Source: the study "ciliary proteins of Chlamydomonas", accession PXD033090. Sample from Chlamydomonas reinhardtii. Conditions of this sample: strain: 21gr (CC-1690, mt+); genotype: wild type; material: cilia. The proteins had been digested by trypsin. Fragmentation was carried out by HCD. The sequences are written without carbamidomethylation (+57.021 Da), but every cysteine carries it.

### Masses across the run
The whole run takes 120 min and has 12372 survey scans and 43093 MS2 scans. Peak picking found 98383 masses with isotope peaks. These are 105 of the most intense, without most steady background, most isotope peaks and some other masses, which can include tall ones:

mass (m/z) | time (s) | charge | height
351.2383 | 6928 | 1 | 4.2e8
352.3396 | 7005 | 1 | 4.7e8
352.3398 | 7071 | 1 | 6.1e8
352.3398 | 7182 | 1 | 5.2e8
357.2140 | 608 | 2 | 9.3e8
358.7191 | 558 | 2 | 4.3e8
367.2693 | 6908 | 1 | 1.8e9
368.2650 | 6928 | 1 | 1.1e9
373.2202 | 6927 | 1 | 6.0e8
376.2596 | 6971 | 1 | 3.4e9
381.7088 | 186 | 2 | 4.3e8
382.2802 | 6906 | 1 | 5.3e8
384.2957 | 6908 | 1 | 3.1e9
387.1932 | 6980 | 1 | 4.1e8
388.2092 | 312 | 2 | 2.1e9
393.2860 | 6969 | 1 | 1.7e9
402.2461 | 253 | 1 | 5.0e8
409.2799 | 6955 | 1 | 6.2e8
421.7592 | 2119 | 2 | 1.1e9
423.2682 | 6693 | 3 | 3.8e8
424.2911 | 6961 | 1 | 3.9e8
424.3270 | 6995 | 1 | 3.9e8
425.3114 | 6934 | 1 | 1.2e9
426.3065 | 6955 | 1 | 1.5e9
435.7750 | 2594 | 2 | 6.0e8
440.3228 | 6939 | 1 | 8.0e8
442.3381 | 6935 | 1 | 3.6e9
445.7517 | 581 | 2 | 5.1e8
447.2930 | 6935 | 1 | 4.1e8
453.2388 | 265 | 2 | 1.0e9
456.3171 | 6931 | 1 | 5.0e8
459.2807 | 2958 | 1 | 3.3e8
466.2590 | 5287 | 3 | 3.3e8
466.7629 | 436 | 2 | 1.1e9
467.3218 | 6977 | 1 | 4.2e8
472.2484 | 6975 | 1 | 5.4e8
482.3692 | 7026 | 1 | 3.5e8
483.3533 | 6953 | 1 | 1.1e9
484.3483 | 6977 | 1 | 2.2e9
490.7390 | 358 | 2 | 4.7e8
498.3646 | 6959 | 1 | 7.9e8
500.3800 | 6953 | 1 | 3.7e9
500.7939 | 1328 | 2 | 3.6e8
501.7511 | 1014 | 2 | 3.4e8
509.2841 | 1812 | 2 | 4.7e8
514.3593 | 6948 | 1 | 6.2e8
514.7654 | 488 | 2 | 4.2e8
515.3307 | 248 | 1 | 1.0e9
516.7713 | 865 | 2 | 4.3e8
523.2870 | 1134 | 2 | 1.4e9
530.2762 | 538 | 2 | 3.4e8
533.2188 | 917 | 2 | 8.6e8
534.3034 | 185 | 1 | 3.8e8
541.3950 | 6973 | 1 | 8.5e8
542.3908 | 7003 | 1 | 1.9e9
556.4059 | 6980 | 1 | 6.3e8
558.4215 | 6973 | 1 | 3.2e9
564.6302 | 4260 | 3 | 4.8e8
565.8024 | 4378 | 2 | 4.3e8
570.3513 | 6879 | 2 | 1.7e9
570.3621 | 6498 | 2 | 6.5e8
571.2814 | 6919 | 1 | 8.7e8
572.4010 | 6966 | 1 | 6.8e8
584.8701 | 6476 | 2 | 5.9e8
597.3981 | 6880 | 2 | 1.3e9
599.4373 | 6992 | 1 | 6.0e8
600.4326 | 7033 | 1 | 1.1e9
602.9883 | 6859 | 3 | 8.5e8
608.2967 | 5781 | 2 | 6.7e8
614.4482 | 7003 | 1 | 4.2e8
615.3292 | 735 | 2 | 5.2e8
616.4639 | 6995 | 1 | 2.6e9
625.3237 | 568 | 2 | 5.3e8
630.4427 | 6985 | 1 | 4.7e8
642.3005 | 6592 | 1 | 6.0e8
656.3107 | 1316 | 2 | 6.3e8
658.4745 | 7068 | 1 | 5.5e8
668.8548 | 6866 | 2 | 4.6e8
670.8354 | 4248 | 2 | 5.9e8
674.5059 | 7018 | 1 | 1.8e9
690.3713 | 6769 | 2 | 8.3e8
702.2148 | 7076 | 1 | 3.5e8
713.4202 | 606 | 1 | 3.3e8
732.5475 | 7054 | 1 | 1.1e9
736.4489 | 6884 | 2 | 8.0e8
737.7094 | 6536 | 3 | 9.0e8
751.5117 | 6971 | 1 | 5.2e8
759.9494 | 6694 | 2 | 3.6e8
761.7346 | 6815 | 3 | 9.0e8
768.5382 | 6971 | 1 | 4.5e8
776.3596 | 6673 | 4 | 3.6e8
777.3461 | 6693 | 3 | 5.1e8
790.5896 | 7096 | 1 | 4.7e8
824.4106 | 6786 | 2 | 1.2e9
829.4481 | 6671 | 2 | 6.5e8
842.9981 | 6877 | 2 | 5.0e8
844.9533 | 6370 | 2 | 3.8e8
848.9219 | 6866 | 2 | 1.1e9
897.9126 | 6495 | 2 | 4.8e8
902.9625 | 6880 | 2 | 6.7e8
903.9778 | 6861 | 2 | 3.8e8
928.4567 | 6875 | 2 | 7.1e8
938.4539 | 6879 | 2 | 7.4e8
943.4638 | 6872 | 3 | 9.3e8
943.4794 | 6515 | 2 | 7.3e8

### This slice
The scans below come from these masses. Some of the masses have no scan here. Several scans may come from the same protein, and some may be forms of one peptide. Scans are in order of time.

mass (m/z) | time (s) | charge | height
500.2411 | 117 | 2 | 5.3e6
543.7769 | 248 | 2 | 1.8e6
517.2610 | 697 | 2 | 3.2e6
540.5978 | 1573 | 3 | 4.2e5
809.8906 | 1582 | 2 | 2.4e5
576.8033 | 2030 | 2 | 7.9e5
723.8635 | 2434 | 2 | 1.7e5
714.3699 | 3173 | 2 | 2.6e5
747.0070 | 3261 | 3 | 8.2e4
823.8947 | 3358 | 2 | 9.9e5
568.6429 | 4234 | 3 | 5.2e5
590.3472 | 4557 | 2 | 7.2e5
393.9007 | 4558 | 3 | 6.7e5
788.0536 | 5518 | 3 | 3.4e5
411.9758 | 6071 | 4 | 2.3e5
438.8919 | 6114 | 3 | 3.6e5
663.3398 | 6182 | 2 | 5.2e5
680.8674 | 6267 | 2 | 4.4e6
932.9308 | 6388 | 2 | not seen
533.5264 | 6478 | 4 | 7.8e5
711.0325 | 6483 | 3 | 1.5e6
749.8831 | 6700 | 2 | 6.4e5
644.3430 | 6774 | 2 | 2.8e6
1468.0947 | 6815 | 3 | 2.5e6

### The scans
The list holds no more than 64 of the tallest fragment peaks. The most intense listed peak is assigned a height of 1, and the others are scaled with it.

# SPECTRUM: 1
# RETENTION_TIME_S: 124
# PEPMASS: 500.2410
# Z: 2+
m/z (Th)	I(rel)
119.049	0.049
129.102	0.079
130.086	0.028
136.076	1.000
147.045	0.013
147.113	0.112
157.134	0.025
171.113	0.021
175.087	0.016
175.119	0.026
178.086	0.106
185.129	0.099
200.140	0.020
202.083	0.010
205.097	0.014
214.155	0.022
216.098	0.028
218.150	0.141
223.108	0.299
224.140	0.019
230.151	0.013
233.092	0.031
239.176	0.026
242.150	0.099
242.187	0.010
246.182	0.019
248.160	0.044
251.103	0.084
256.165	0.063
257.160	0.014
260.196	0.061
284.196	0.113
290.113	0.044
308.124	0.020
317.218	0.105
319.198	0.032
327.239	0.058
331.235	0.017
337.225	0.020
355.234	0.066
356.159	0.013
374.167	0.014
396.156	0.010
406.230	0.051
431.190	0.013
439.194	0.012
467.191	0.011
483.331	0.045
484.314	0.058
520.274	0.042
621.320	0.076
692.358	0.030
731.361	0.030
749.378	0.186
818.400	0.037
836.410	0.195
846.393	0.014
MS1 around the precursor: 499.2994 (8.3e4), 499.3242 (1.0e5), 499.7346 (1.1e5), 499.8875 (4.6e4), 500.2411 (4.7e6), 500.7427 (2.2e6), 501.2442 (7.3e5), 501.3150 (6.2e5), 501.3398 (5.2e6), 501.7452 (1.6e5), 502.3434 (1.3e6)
Annotation: 147.113 (y1), 248.160 (y2), 749.378 (y6), 836.410 (y7), 251.103 (b2), 129.102 (y1-H2O), 130.086 (y1-NH3), 230.151 (y2-H2O), 731.361 (y6-H2O), 818.400 (y7-H2O), 233.092 (b2-H2O), 223.108 (a2), 136.076 (immonium Y)
Best match: YSEESRTK
Certainty: 65%

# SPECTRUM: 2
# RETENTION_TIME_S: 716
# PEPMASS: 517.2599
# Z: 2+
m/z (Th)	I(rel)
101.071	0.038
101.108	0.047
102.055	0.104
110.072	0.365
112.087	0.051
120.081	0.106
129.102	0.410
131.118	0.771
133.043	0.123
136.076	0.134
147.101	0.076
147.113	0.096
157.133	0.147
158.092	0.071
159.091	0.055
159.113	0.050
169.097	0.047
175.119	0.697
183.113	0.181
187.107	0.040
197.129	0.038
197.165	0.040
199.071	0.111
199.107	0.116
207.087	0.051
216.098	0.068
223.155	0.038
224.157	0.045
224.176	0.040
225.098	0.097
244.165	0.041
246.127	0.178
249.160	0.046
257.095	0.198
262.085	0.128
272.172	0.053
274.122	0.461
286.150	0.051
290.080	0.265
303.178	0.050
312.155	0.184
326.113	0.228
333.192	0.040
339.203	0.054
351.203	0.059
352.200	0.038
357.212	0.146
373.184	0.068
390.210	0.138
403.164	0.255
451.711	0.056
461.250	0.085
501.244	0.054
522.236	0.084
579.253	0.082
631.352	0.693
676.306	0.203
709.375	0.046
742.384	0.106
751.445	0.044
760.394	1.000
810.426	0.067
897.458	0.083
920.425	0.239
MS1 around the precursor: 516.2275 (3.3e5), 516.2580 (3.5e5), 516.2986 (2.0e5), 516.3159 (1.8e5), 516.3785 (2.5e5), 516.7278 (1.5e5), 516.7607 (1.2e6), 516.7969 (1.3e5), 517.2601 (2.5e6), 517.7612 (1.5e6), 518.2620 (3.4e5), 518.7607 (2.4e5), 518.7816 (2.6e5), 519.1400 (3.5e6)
Annotation: 175.119 (y1), 303.178 (y2), 390.210 (y3), 461.250 (y4), 631.352 (y6), 760.394 (y7), 920.425 (y8), 274.122 (b2), 403.164 (b3), 158.092 (y1-NH3), 286.150 (y2-NH3), 373.184 (y3-NH3), 501.244 (y5-NH3), 742.384 (y7-H2O), 451.711 (y8-H2O 2+), 246.127 (a2), 216.098 (SQ internal), 262.085 (CE-CO internal), 290.080 (CE internal), 101.071 (immonium Q), 102.055 (immonium E), 112.087 (immonium R-NH3), 133.043 (immonium C(cam))
Best match: LCELGASQR
Certainty: 99%

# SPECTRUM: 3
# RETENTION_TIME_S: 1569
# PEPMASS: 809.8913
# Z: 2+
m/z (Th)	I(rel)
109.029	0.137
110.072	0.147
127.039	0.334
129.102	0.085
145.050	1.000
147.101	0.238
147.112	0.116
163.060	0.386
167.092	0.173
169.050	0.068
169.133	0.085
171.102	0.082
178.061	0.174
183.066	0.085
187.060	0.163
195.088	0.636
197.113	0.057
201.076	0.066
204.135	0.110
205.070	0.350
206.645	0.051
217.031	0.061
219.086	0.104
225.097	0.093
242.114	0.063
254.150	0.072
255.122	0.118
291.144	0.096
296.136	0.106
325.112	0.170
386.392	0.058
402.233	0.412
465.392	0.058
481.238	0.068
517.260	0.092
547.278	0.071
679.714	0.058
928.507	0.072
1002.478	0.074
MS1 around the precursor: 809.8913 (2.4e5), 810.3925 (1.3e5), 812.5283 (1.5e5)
Annotation: 147.112 (y1), 204.135 (y2), 402.233 (y4), 517.260 (y5), 195.088 (b2), 296.136 (b3), 129.102 (y1-H2O), 167.092 (a2), 110.072 (immonium H)
Best match: GHTGGVTTVEYDPTGK
Certainty: 90%

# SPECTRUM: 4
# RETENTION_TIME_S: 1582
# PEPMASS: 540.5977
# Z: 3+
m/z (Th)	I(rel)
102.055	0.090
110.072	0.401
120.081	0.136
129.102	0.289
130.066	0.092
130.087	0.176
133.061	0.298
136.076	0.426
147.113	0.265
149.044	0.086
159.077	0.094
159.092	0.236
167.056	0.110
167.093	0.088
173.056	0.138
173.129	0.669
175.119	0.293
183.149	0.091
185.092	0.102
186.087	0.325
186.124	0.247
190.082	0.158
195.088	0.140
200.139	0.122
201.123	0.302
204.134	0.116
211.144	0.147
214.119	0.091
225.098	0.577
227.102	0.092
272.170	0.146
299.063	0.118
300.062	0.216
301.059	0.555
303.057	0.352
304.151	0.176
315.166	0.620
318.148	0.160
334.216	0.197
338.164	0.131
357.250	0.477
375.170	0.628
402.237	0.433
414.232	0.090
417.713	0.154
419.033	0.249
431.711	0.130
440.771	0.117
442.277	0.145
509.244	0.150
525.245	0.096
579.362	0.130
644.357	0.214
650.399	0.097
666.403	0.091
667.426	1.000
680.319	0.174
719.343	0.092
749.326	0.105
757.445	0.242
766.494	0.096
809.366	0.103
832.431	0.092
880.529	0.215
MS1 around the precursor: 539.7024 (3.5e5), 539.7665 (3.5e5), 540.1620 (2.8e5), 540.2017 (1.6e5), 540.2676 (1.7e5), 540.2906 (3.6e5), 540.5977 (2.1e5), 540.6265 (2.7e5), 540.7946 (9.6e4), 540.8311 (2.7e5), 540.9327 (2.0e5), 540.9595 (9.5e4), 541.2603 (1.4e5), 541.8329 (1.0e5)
Annotation: 147.113 (y1), 204.134 (y2), 402.237 (y4), 680.319 (y6), 809.366 (y7), 195.088 (b2), 509.244 (b6), 129.102 (y1-H2O), 130.087 (y1-NH3), 186.124 (y2-H2O), 167.093 (a2), 102.055 (immonium E), 110.072 (immonium H), 136.076 (immonium Y)
Best match: GHTGGVTTVEYDPTGK selected as M+1
Certainty: 90%

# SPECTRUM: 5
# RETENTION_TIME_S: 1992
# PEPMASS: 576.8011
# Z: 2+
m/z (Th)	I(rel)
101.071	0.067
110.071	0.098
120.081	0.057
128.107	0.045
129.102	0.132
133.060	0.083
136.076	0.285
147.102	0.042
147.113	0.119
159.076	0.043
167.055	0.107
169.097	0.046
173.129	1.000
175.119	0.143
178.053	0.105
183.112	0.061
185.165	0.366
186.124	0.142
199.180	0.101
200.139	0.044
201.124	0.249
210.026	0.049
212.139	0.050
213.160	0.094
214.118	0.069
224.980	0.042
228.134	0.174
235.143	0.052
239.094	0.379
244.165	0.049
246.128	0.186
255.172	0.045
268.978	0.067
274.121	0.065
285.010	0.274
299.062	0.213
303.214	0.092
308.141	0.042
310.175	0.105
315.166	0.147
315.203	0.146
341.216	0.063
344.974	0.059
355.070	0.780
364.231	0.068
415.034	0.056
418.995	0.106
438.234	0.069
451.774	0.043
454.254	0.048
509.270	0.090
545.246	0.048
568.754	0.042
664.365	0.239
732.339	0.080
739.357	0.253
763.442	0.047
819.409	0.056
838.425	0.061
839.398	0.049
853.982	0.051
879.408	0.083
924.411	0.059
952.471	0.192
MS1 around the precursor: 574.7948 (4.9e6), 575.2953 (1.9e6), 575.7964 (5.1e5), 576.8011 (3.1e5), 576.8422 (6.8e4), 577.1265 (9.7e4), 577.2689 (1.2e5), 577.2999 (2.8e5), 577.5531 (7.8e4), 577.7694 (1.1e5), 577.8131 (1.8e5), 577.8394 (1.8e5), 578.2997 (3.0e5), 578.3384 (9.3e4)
Annotation: 147.113 (y1), 310.175 (y2), 438.234 (y4), 509.270 (y5), 739.357 (y7), 838.425 (y8), 952.471 (y9), 201.124 (b2), 315.166 (b3), 129.102 (y1-H2O), 183.112 (b2-H2O), 173.129 (a2), 136.076 (immonium Y)
Best match: SINVTEAGAYK
Certainty: 99%

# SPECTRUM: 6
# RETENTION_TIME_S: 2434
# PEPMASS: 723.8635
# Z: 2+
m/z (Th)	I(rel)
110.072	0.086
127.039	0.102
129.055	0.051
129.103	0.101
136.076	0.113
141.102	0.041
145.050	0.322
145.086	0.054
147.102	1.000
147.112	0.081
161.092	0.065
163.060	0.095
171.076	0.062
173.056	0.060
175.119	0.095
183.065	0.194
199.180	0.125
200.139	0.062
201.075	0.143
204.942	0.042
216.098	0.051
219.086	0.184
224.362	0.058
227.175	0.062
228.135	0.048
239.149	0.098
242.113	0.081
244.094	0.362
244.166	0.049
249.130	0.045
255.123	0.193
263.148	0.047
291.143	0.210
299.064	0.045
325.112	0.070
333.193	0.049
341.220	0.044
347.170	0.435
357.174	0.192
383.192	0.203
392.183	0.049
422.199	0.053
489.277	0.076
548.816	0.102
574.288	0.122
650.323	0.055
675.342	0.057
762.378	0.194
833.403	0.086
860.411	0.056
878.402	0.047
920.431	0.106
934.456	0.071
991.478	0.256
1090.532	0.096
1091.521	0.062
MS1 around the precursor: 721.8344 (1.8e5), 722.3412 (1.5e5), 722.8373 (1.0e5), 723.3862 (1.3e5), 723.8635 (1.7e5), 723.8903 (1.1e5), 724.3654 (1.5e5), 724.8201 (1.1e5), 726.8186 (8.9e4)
Annotation: 175.119 (y1), 489.277 (y4), 762.378 (y7), 833.403 (y8), 920.431 (y9), 991.478 (y10), 1090.532 (y11), 173.056 (b2), 244.094 (b3), 357.174 (b4), 216.098 (a3), 341.220 (GALV internal)
Best match: DGALVASAASDNTVR
Certainty: 98%

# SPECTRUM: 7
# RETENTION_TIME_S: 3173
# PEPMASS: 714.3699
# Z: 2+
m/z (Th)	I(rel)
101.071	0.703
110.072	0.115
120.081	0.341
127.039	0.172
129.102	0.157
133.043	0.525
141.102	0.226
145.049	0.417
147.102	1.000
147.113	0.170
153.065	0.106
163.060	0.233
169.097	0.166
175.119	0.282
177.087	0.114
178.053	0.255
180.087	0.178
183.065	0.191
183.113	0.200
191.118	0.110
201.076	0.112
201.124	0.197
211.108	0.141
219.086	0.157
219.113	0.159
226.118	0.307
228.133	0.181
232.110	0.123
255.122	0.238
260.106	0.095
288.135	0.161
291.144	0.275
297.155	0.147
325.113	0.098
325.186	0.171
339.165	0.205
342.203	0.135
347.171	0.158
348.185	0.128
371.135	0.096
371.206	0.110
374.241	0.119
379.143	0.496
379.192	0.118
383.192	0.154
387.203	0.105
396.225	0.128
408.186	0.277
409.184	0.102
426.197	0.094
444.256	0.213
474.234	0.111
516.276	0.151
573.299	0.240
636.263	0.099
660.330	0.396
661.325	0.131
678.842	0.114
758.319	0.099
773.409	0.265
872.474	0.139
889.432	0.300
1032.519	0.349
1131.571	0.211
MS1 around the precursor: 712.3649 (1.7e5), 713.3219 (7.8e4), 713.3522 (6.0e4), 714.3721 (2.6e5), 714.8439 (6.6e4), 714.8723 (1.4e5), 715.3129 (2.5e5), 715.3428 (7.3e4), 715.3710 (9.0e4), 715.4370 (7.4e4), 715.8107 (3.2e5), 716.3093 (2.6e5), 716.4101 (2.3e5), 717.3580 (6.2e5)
Annotation: 147.113 (y1), 348.185 (y4), 516.276 (y6), 573.299 (y7), 660.330 (y8), 773.409 (y9), 872.474 (y10), 1032.519 (y11), 1131.571 (y12), 678.842 (y14 2+), 169.097 (b2), 297.155 (b3), 396.225 (b4), 129.102 (y1-H2O), 379.192 (b4-NH3), 141.102 (a2), 226.118 (GPA internal), 325.186 (PQV internal), 101.071 (immonium Q), 133.043 (immonium C(cam))
Best match: APQVCVLSGPAGSGK
Certainty: 99%

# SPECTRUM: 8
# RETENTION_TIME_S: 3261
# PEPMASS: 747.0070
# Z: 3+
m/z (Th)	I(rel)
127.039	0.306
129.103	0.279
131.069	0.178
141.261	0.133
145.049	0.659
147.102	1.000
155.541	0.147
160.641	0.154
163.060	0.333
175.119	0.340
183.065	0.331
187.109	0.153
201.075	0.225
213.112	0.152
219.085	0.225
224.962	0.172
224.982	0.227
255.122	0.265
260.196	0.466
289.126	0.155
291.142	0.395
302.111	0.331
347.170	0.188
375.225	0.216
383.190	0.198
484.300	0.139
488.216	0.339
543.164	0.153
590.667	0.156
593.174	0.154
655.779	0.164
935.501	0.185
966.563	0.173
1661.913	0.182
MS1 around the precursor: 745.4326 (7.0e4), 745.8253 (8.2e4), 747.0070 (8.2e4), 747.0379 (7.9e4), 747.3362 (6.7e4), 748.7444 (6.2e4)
Annotation: no ion series assigned
Best match: no reliable match

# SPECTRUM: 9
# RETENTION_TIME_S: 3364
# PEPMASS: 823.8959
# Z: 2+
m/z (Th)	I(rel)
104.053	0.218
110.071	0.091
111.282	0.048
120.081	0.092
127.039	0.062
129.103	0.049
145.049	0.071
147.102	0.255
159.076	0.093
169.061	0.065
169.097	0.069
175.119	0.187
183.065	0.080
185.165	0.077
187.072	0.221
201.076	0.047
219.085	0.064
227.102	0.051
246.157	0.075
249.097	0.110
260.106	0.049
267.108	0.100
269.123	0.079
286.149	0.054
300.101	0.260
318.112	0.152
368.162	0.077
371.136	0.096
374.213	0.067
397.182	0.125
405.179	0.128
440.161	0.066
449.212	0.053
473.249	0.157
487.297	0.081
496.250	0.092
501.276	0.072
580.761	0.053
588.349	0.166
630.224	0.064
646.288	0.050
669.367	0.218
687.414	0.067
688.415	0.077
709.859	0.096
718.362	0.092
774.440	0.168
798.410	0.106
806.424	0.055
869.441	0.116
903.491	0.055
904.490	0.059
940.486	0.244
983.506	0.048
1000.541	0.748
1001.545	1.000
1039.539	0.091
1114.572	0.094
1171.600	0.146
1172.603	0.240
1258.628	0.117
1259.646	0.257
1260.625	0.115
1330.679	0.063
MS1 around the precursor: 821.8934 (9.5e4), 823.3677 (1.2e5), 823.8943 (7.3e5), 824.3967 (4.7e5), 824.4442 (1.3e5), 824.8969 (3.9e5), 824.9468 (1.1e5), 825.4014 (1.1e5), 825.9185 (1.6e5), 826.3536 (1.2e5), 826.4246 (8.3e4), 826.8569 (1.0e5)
Annotation: 175.119 (y1), 246.157 (y2), 374.213 (y3), 487.297 (y4), 588.349 (y5), 687.414 (y6), 774.440 (y7), 903.491 (y8), 1000.541 (y9), 1114.572 (y10), 1171.600 (y11), 1258.628 (y12), 187.072 (b2), 318.112 (b3), 983.506 (y9-NH3), 169.061 (b2-H2O), 300.101 (b3-H2O), 371.136 (b4-H2O), 630.224 (b7-NH3), 159.076 (a2), 260.106 (GMA internal), 269.123 (GNP internal), 104.053 (immonium M), 904.490 (y8 M+1)
Best match: EGMASGNPESVTLQAR
Certainty: 99%

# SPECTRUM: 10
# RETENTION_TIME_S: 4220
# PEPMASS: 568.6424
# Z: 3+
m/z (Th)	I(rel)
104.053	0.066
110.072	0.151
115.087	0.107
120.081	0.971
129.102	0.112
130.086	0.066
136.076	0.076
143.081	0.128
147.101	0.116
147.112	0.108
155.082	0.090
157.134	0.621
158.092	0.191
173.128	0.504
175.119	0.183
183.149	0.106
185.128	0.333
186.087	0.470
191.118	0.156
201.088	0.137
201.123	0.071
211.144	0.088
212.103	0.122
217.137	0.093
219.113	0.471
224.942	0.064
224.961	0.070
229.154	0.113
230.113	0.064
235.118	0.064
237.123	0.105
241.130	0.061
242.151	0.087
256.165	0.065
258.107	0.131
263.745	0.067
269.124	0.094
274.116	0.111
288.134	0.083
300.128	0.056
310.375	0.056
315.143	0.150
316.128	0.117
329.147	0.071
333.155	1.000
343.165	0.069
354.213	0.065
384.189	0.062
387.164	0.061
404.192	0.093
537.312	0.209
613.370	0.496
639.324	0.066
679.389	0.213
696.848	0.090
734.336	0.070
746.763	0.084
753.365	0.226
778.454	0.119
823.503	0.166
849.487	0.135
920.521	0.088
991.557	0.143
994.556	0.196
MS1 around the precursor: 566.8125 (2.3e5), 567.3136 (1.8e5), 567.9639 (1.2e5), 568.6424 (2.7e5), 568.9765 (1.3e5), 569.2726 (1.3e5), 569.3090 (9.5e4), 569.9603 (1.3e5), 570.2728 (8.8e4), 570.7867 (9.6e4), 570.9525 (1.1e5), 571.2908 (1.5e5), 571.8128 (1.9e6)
Annotation: 147.112 (y1), 537.312 (y5), 679.389 (y7), 778.454 (y8), 849.487 (y9), 920.521 (y10), 991.557 (y11), 185.128 (b2), 256.165 (b3), 129.102 (y1-H2O), 130.086 (y1-NH3), 229.154 (y2-NH3), 157.134 (a2), 242.151 (AAV internal), 258.107 (ADA internal), 110.072 (immonium H)
Best match: AIAEADAAAAAVAAPHGVK
Certainty: 99%

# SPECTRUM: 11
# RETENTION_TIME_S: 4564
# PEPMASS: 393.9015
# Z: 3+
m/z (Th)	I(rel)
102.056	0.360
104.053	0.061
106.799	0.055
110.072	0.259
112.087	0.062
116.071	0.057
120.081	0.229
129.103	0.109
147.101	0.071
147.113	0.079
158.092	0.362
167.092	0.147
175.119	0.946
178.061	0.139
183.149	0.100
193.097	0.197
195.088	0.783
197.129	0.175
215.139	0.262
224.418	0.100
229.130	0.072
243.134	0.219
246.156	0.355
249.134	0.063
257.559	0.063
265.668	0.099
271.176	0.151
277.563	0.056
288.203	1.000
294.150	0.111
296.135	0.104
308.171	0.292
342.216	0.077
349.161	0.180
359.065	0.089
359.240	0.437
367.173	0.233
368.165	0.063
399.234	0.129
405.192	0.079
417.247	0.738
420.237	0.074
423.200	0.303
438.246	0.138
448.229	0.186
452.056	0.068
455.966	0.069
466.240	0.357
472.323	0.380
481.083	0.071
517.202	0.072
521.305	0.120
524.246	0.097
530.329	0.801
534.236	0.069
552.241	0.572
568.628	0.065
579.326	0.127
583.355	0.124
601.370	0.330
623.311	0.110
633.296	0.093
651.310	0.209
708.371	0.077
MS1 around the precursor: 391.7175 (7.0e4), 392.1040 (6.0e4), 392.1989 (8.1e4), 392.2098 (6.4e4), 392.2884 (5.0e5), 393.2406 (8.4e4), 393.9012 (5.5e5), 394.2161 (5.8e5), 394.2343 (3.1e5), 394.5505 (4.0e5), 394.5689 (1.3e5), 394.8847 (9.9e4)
Annotation: 175.119 (y1), 246.156 (y2), 359.240 (y3), 472.323 (y4), 601.370 (y5), 195.088 (b2), 296.135 (b3), 367.173 (b4), 466.240 (b5), 579.326 (b6), 708.371 (b7), 158.092 (y1-NH3), 229.130 (y2-NH3), 342.216 (y3-NH3), 583.355 (y5-H2O), 349.161 (b4-H2O), 448.229 (b5-H2O), 167.092 (a2), 438.246 (a5), 215.139 (IE-CO internal), 243.134 (IE internal), 102.056 (immonium E), 110.072 (immonium H), 112.087 (immonium R-NH3)
Best match: GHTAVIELLAR
Certainty: 99%

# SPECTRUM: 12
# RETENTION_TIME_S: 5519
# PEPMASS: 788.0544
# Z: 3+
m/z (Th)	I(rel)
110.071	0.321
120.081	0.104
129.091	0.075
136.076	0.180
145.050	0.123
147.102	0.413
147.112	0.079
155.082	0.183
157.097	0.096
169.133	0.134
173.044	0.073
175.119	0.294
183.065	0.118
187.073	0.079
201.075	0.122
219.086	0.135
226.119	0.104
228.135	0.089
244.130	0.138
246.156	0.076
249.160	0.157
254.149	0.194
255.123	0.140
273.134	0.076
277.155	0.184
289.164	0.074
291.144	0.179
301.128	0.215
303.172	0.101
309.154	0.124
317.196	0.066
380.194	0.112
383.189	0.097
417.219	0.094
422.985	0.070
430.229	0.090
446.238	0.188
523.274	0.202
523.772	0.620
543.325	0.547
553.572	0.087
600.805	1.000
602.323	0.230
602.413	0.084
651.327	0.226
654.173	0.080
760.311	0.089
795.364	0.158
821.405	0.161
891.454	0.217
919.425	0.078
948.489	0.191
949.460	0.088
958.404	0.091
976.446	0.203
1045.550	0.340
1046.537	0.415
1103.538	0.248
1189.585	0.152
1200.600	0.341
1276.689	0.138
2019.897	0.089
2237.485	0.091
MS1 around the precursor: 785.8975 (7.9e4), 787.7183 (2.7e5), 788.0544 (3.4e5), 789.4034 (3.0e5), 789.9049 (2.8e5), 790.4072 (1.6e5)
Annotation: 175.119 (y1), 303.172 (y2), 891.454 (y8), 446.238 (y8 2+), 948.489 (y9), 1045.550 (y10), 523.274 (y10 2+), 1189.585 (y12), 976.446 (b9), 958.404 (b9-H2O), 226.119 (VGS-H2O internal), 244.130 (VGS internal), 254.149 (PVG internal), 309.154 (PGPG internal), 110.071 (immonium H), 120.081 (immonium F), 523.772 (y10 2+ M+1)
Best match: TPHHDGFPSPVGSPGPGSFTVQR selected as M+1
Certainty: 90%

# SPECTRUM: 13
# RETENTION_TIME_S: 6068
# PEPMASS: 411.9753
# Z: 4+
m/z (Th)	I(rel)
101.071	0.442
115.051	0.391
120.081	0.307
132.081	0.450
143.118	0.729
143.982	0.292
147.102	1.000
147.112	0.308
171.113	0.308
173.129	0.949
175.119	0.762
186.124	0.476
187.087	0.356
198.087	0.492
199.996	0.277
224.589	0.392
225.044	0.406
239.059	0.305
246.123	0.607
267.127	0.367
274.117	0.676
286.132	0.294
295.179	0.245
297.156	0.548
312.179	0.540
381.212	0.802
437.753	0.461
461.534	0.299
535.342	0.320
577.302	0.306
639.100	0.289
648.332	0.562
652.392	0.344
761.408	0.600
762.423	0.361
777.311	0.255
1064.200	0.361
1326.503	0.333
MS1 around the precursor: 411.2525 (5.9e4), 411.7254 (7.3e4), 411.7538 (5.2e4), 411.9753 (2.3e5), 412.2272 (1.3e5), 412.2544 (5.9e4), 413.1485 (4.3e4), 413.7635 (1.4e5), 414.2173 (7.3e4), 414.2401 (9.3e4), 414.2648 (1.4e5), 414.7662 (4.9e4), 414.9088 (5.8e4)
Annotation: 175.119 (y1), 312.179 (y2), 577.302 (y4), 648.332 (y5), 761.408 (y6), 381.212 (y6 2+), 437.753 (y7 2+), 274.117 (b2), 246.123 (a2), 297.156 (PAQ internal), 101.071 (immonium Q)
Best match: SWPAQLSILAQHHR selected as M+1
Certainty: 99%

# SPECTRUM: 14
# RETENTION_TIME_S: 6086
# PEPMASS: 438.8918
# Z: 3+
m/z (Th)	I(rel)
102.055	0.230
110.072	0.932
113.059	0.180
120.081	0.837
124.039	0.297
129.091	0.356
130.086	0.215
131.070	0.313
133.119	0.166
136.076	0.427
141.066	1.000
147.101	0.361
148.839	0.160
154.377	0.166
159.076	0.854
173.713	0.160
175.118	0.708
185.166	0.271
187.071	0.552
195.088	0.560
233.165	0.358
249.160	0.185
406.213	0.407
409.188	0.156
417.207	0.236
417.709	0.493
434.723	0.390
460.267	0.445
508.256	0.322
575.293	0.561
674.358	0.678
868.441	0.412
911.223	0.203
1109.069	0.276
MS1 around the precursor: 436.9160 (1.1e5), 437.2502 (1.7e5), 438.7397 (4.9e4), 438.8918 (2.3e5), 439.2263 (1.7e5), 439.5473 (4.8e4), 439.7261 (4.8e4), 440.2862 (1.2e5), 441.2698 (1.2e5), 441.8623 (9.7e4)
Annotation: 175.118 (y1), 460.267 (y3), 575.293 (y4), 674.358 (y5), 406.213 (y6 2+), 868.441 (y7), 434.723 (y7 2+), 508.256 (y8 2+), 187.071 (b2), 159.076 (a2), 195.088 (GH internal), 102.055 (immonium E), 110.072 (immonium H), 120.081 (immonium F)
Best match: GELFGHVDWVR
Certainty: 99%

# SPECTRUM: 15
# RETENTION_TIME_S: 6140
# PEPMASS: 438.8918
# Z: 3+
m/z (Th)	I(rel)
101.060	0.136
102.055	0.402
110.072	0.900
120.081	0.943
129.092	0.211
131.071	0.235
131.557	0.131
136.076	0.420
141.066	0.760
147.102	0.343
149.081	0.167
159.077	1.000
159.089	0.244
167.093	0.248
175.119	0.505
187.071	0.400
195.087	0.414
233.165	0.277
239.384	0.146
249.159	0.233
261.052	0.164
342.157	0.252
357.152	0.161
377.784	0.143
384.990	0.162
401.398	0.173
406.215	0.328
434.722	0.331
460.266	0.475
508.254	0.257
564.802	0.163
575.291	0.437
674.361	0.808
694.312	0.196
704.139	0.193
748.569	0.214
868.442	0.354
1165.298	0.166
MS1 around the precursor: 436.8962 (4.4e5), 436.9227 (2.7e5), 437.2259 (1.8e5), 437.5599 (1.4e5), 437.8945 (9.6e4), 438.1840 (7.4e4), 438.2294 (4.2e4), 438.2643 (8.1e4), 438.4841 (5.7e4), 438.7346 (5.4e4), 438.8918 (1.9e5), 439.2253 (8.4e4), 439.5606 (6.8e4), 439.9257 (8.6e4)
The same precursor as scan 14. The peaks in common include that scan's y1, y3, y4, y5, y6 2+, y7, y7 2+ and y8 2+.
Annotation: 175.119 (y1), 460.266 (y3), 575.291 (y4), 674.361 (y5), 406.215 (y6 2+), 868.442 (y7), 434.722 (y7 2+), 508.254 (y8 2+), 564.802 (y9 2+), 187.071 (b2), 159.077 (a2), 167.093 (GH-CO internal), 195.087 (GH internal), 342.157 (FGH internal), 102.055 (immonium E), 110.072 (immonium H), 120.081 (immonium F), 159.089 (immonium W)
Best match: GELFGHVDWVR
Certainty: 99%

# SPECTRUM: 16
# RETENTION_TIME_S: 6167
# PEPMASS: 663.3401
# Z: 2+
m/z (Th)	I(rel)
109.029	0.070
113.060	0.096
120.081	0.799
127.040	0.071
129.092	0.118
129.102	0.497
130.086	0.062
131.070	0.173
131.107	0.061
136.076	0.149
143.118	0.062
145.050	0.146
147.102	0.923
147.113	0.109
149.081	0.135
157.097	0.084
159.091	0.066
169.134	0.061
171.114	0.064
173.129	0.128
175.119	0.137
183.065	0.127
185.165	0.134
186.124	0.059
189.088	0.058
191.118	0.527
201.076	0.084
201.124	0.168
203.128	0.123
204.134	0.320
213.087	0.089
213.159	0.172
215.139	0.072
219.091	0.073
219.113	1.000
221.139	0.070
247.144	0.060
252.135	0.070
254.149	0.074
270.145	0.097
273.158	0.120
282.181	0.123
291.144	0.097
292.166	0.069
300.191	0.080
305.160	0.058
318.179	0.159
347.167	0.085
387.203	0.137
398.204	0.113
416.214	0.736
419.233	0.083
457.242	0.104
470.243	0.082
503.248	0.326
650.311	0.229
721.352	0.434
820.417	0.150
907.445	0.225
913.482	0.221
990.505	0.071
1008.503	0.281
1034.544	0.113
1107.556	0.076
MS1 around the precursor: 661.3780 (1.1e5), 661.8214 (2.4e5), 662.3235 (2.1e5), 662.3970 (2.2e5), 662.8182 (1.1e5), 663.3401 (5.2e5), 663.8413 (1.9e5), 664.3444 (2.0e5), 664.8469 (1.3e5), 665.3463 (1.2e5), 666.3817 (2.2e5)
Annotation: 147.113 (y1), 204.134 (y2), 416.214 (y4), 503.248 (y5), 650.311 (y6), 721.352 (y7), 820.417 (y8), 907.445 (y9), 1008.503 (y10), 1107.556 (y11), 219.113 (b2), 318.179 (b3), 419.233 (b4), 129.102 (y1-H2O), 130.086 (y1-NH3), 186.124 (y2-H2O), 398.204 (y4-H2O), 990.505 (y10-H2O), 191.118 (a2), 143.118 (AV-CO internal), 171.114 (AV internal), 173.129 (VT-CO internal), 189.088 (TS internal), 201.124 (VT internal), 213.087 (PD internal), 120.081 (immonium F)
Best match: FAVTSVAFSPDGK
Certainty: 99%

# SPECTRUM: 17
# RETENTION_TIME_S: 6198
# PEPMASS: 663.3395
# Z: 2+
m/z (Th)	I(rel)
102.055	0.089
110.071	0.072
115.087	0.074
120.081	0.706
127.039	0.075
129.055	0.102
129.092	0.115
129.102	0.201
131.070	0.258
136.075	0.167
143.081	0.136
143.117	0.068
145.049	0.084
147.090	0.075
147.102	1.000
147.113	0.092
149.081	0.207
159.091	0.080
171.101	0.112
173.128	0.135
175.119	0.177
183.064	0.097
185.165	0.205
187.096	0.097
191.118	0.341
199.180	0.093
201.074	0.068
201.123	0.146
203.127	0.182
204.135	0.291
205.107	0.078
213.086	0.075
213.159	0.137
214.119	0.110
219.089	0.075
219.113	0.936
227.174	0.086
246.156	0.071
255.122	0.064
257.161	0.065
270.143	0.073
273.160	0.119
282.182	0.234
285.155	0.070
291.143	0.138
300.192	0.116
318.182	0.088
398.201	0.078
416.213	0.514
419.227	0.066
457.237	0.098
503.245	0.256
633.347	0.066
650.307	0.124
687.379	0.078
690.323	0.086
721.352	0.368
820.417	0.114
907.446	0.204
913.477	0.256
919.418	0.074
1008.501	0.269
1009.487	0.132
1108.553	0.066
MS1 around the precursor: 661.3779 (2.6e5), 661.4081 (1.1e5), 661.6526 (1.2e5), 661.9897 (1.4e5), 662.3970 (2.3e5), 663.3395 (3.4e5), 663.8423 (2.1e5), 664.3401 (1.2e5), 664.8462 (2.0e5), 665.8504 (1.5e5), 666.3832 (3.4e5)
The same precursor as scan 16. Shared peaks include scan 16's y2, y4, y5, y6, y7, y8, y9 and y10.
Annotation: 147.113 (y1), 204.135 (y2), 416.213 (y4), 503.245 (y5), 650.307 (y6), 721.352 (y7), 820.417 (y8), 907.446 (y9), 1008.501 (y10), 219.113 (b2), 318.182 (b3), 419.227 (b4), 129.102 (y1-H2O), 398.201 (y4-H2O), 191.118 (a2), 173.128 (VT-CO internal), 201.123 (VT internal), 213.086 (PD internal), 120.081 (immonium F)
Best match: FAVTSVAFSPDGK
Certainty: 99%

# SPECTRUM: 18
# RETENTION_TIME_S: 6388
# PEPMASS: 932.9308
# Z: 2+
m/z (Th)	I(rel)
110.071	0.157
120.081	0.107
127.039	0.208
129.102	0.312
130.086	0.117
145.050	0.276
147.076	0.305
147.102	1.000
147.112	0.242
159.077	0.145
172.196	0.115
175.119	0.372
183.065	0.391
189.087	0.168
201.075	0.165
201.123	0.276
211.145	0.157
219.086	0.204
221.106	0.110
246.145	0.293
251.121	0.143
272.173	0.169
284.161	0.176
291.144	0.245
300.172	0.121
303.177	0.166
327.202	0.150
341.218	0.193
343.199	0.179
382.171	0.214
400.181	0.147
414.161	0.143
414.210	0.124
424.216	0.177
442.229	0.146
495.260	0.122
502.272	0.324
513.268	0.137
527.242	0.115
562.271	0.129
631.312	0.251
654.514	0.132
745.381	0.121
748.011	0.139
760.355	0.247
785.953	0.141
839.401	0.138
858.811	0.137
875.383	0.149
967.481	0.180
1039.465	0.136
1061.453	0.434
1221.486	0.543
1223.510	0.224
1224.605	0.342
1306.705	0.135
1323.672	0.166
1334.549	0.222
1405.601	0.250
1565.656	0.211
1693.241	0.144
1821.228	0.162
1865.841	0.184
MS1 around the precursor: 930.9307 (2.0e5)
Annotation: 175.119 (y1), 303.177 (y2), 502.272 (y4), 631.312 (y5), 760.355 (y6), 875.383 (y7), 1061.453 (y8), 1221.486 (y9), 1405.601 (y11), 189.087 (b2), 414.210 (y3-NH3), 284.161 (b3-H2O), 442.229 (b5-H2O), 513.268 (b6-H2O), 343.199 (ISAA internal)
Best match: STISAALCWDEEAQQR
Certainty: 99%

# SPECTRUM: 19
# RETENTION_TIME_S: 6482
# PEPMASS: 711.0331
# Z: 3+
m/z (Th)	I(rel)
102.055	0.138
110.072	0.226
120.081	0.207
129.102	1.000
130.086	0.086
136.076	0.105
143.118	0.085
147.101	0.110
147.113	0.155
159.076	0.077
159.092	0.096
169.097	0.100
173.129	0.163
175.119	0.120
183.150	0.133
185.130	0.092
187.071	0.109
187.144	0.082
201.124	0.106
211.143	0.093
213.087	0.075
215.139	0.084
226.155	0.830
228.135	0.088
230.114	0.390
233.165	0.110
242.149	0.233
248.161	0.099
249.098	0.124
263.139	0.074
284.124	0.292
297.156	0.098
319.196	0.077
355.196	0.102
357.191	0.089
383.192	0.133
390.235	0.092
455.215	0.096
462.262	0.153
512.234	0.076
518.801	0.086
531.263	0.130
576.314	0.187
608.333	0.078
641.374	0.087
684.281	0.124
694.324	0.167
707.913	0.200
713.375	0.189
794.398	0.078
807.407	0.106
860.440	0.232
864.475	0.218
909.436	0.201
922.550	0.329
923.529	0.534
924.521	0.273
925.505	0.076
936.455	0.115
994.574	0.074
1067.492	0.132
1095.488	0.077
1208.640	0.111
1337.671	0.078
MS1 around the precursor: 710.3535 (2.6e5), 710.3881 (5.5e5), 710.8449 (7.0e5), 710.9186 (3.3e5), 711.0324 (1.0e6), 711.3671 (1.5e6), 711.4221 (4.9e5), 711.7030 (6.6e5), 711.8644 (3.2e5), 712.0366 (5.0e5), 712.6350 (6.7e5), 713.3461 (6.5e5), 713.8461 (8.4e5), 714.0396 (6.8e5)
Annotation: 147.113 (y1), 248.161 (y2), 319.196 (y3), 390.235 (y4), 576.314 (y5), 713.375 (y6), 357.191 (y6 2+), 462.262 (y8 2+), 518.801 (y9 2+), 1208.640 (y11), 860.440 (y16 2+), 187.071 (b2), 284.124 (b3), 794.398 (b8), 1095.488 (b11), 129.102 (y1-H2O), 130.086 (y1-NH3), 159.076 (a2), 383.192 (PADV internal), 512.234 (PADVE internal), 102.055 (immonium E), 110.072 (immonium H), 159.092 (immonium W)
Best match: ADPKPADVEGDLPIHWAATK
Certainty: 99%

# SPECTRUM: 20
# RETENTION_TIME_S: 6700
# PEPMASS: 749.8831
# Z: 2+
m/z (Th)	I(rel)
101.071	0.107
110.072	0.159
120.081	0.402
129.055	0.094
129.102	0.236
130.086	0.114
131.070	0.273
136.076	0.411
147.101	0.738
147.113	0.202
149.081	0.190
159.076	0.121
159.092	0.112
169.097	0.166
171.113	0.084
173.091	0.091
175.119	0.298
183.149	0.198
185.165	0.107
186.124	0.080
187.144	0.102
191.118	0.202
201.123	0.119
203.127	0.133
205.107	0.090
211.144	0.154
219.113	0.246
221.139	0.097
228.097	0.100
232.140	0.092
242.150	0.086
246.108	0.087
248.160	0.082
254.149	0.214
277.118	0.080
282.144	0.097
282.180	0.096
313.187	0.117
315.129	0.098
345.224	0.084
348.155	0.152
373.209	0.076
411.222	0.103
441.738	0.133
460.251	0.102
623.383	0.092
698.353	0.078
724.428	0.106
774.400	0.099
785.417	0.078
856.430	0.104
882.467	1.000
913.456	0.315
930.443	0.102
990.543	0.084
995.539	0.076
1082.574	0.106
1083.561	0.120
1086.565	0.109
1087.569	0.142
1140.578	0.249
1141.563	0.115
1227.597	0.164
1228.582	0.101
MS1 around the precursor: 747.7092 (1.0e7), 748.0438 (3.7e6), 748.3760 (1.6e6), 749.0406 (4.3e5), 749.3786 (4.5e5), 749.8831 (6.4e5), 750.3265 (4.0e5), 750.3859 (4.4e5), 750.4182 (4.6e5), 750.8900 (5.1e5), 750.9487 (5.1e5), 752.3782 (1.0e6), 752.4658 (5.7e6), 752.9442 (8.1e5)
Annotation: 175.119 (y1), 232.140 (y2), 856.430 (y8), 913.456 (y9), 1083.561 (y11), 1140.578 (y12), 159.076 (b2), 254.149 (b3-H2O), 120.081 (immonium F)
Best match: ASLSGGLGSAAFTFGR
Certainty: 90%

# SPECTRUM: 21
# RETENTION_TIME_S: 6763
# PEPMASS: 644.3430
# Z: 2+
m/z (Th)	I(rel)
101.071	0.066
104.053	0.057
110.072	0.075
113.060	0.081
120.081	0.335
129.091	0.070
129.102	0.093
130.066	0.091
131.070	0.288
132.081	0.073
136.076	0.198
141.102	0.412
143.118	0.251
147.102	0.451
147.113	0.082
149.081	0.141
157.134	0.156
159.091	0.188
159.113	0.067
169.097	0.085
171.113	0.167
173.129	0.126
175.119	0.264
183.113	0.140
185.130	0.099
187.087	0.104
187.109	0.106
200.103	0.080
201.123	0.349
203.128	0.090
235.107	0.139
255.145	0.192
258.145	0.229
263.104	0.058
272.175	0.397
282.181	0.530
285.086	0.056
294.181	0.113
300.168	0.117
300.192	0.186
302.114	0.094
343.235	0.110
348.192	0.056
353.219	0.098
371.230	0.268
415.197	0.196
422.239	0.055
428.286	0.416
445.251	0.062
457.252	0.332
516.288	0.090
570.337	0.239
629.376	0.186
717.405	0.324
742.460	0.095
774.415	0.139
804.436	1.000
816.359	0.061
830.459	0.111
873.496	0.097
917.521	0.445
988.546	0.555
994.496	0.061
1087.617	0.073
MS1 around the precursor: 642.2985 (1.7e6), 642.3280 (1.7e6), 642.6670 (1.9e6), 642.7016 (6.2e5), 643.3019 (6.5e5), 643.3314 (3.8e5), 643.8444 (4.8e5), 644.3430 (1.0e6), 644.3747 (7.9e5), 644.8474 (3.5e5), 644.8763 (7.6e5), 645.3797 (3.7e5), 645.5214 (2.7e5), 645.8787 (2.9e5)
Annotation: 147.113 (y1), 428.286 (y4), 717.405 (y7), 774.415 (y8), 873.496 (y9), 300.168 (b2), 415.197 (b3), 129.102 (y1-H2O), 272.175 (a2), 104.053 (immonium M), 159.091 (immonium W)
Best match: LWDVGSAMPALK
Certainty: 85%
Probable second peptide in the scan: LSVAISFIGQPR, 2+, precursor 644.38. Ions: 175.119 (y1), 201.123 (b2), 300.192 (b3), 371.230 (b4), 457.252 (y4), 570.337 (y5), 804.436 (y7), 917.521 (y8)

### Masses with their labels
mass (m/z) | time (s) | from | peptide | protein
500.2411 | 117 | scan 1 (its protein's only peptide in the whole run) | YSEESRTK (uncertain) | Elongator complex protein 3 (A0A2K3DLH9), if the peptide is right (rests on one peptide)
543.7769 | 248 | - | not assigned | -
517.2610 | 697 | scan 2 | LCELGASQR | Uncharacterized protein (A0A2K3CYA2)
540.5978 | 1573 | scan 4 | GHTGGVTTVEYDPTGK selected as M+1 | Nephrocystin 3-like N-terminal domain-containing protein (A0A2K3D2H6)
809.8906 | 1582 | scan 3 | GHTGGVTTVEYDPTGK | Nephrocystin 3-like N-terminal domain-containing protein (A0A2K3D2H6)
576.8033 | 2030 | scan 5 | SINVTEAGAYK | Nephrocystin 3-like N-terminal domain-containing protein (A0A2K3D2H6)
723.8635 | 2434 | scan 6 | DGALVASAASDNTVR | Nephrocystin 3-like N-terminal domain-containing protein (A0A2K3D2H6)
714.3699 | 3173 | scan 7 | APQVCVLSGPAGSGK | Nephrocystin 3-like N-terminal domain-containing protein (A0A2K3D2H6)
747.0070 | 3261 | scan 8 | not assigned | -
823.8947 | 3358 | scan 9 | EGMASGNPESVTLQAR | Uncharacterized protein (A0A2K3CYA2)
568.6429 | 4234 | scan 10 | AIAEADAAAAAVAAPHGVK | Nephrocystin 3-like N-terminal domain-containing protein (A0A2K3D2H6)
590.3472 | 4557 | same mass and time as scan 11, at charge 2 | GHTAVIELLAR | Uncharacterized protein (A0A2K3CYA2)
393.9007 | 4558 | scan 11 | GHTAVIELLAR | Uncharacterized protein (A0A2K3CYA2)
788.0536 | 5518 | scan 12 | TPHHDGFPSPVGSPGPGSFTVQR selected as M+1 | Uncharacterized protein (A0A2K3CYA2)
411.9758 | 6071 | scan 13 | SWPAQLSILAQHHR selected as M+1 | Nephrocystin 3-like N-terminal domain-containing protein (A0A2K3D2H6)
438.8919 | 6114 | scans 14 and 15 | GELFGHVDWVR | Nephrocystin 3-like N-terminal domain-containing protein (A0A2K3D2H6)
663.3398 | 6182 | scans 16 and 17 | FAVTSVAFSPDGK | Nephrocystin 3-like N-terminal domain-containing protein (A0A2K3D2H6)
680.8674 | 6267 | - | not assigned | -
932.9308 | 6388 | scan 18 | STISAALCWDEEAQQR | Nephrocystin 3-like N-terminal domain-containing protein (A0A2K3D2H6)
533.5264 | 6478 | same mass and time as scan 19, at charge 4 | ADPKPADVEGDLPIHWAATK | Uncharacterized protein (A0A2K3CYA2)
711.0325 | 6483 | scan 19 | ADPKPADVEGDLPIHWAATK | Uncharacterized protein (A0A2K3CYA2)
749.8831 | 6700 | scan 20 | ASLSGGLGSAAFTFGR | Nephrocystin 3-like N-terminal domain-containing protein (A0A2K3D2H6)
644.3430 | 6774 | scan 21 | LWDVGSAMPALK | Nephrocystin 3-like N-terminal domain-containing protein (A0A2K3D2H6)
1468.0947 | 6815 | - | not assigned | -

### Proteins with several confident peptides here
- Scans 2, 9, 11, 12 and 19: 5 peptides of Uncharacterized protein (CHLRE_14g625500v5, A0A2K3CYA2). These scans cover residues 34-49, 111-141, 205-213 and 285-307 of its 478 residues.
- Scans 3, 4, 5, 6, 7, 10, 13, 14, 15, 16, 17, 18, 20 and 21: 11 peptides of Nephrocystin 3-like N-terminal domain-containing protein (CHLRE_12g512750v5, A0A2K3D2H6). These scans cover residues 658-668, 735-765, 780-798, 1315-1328, 1405-1415, 1443-1454, 1505-1517, 1603-1617, 1804-1819 and 1915-1930 of its 2079 residues.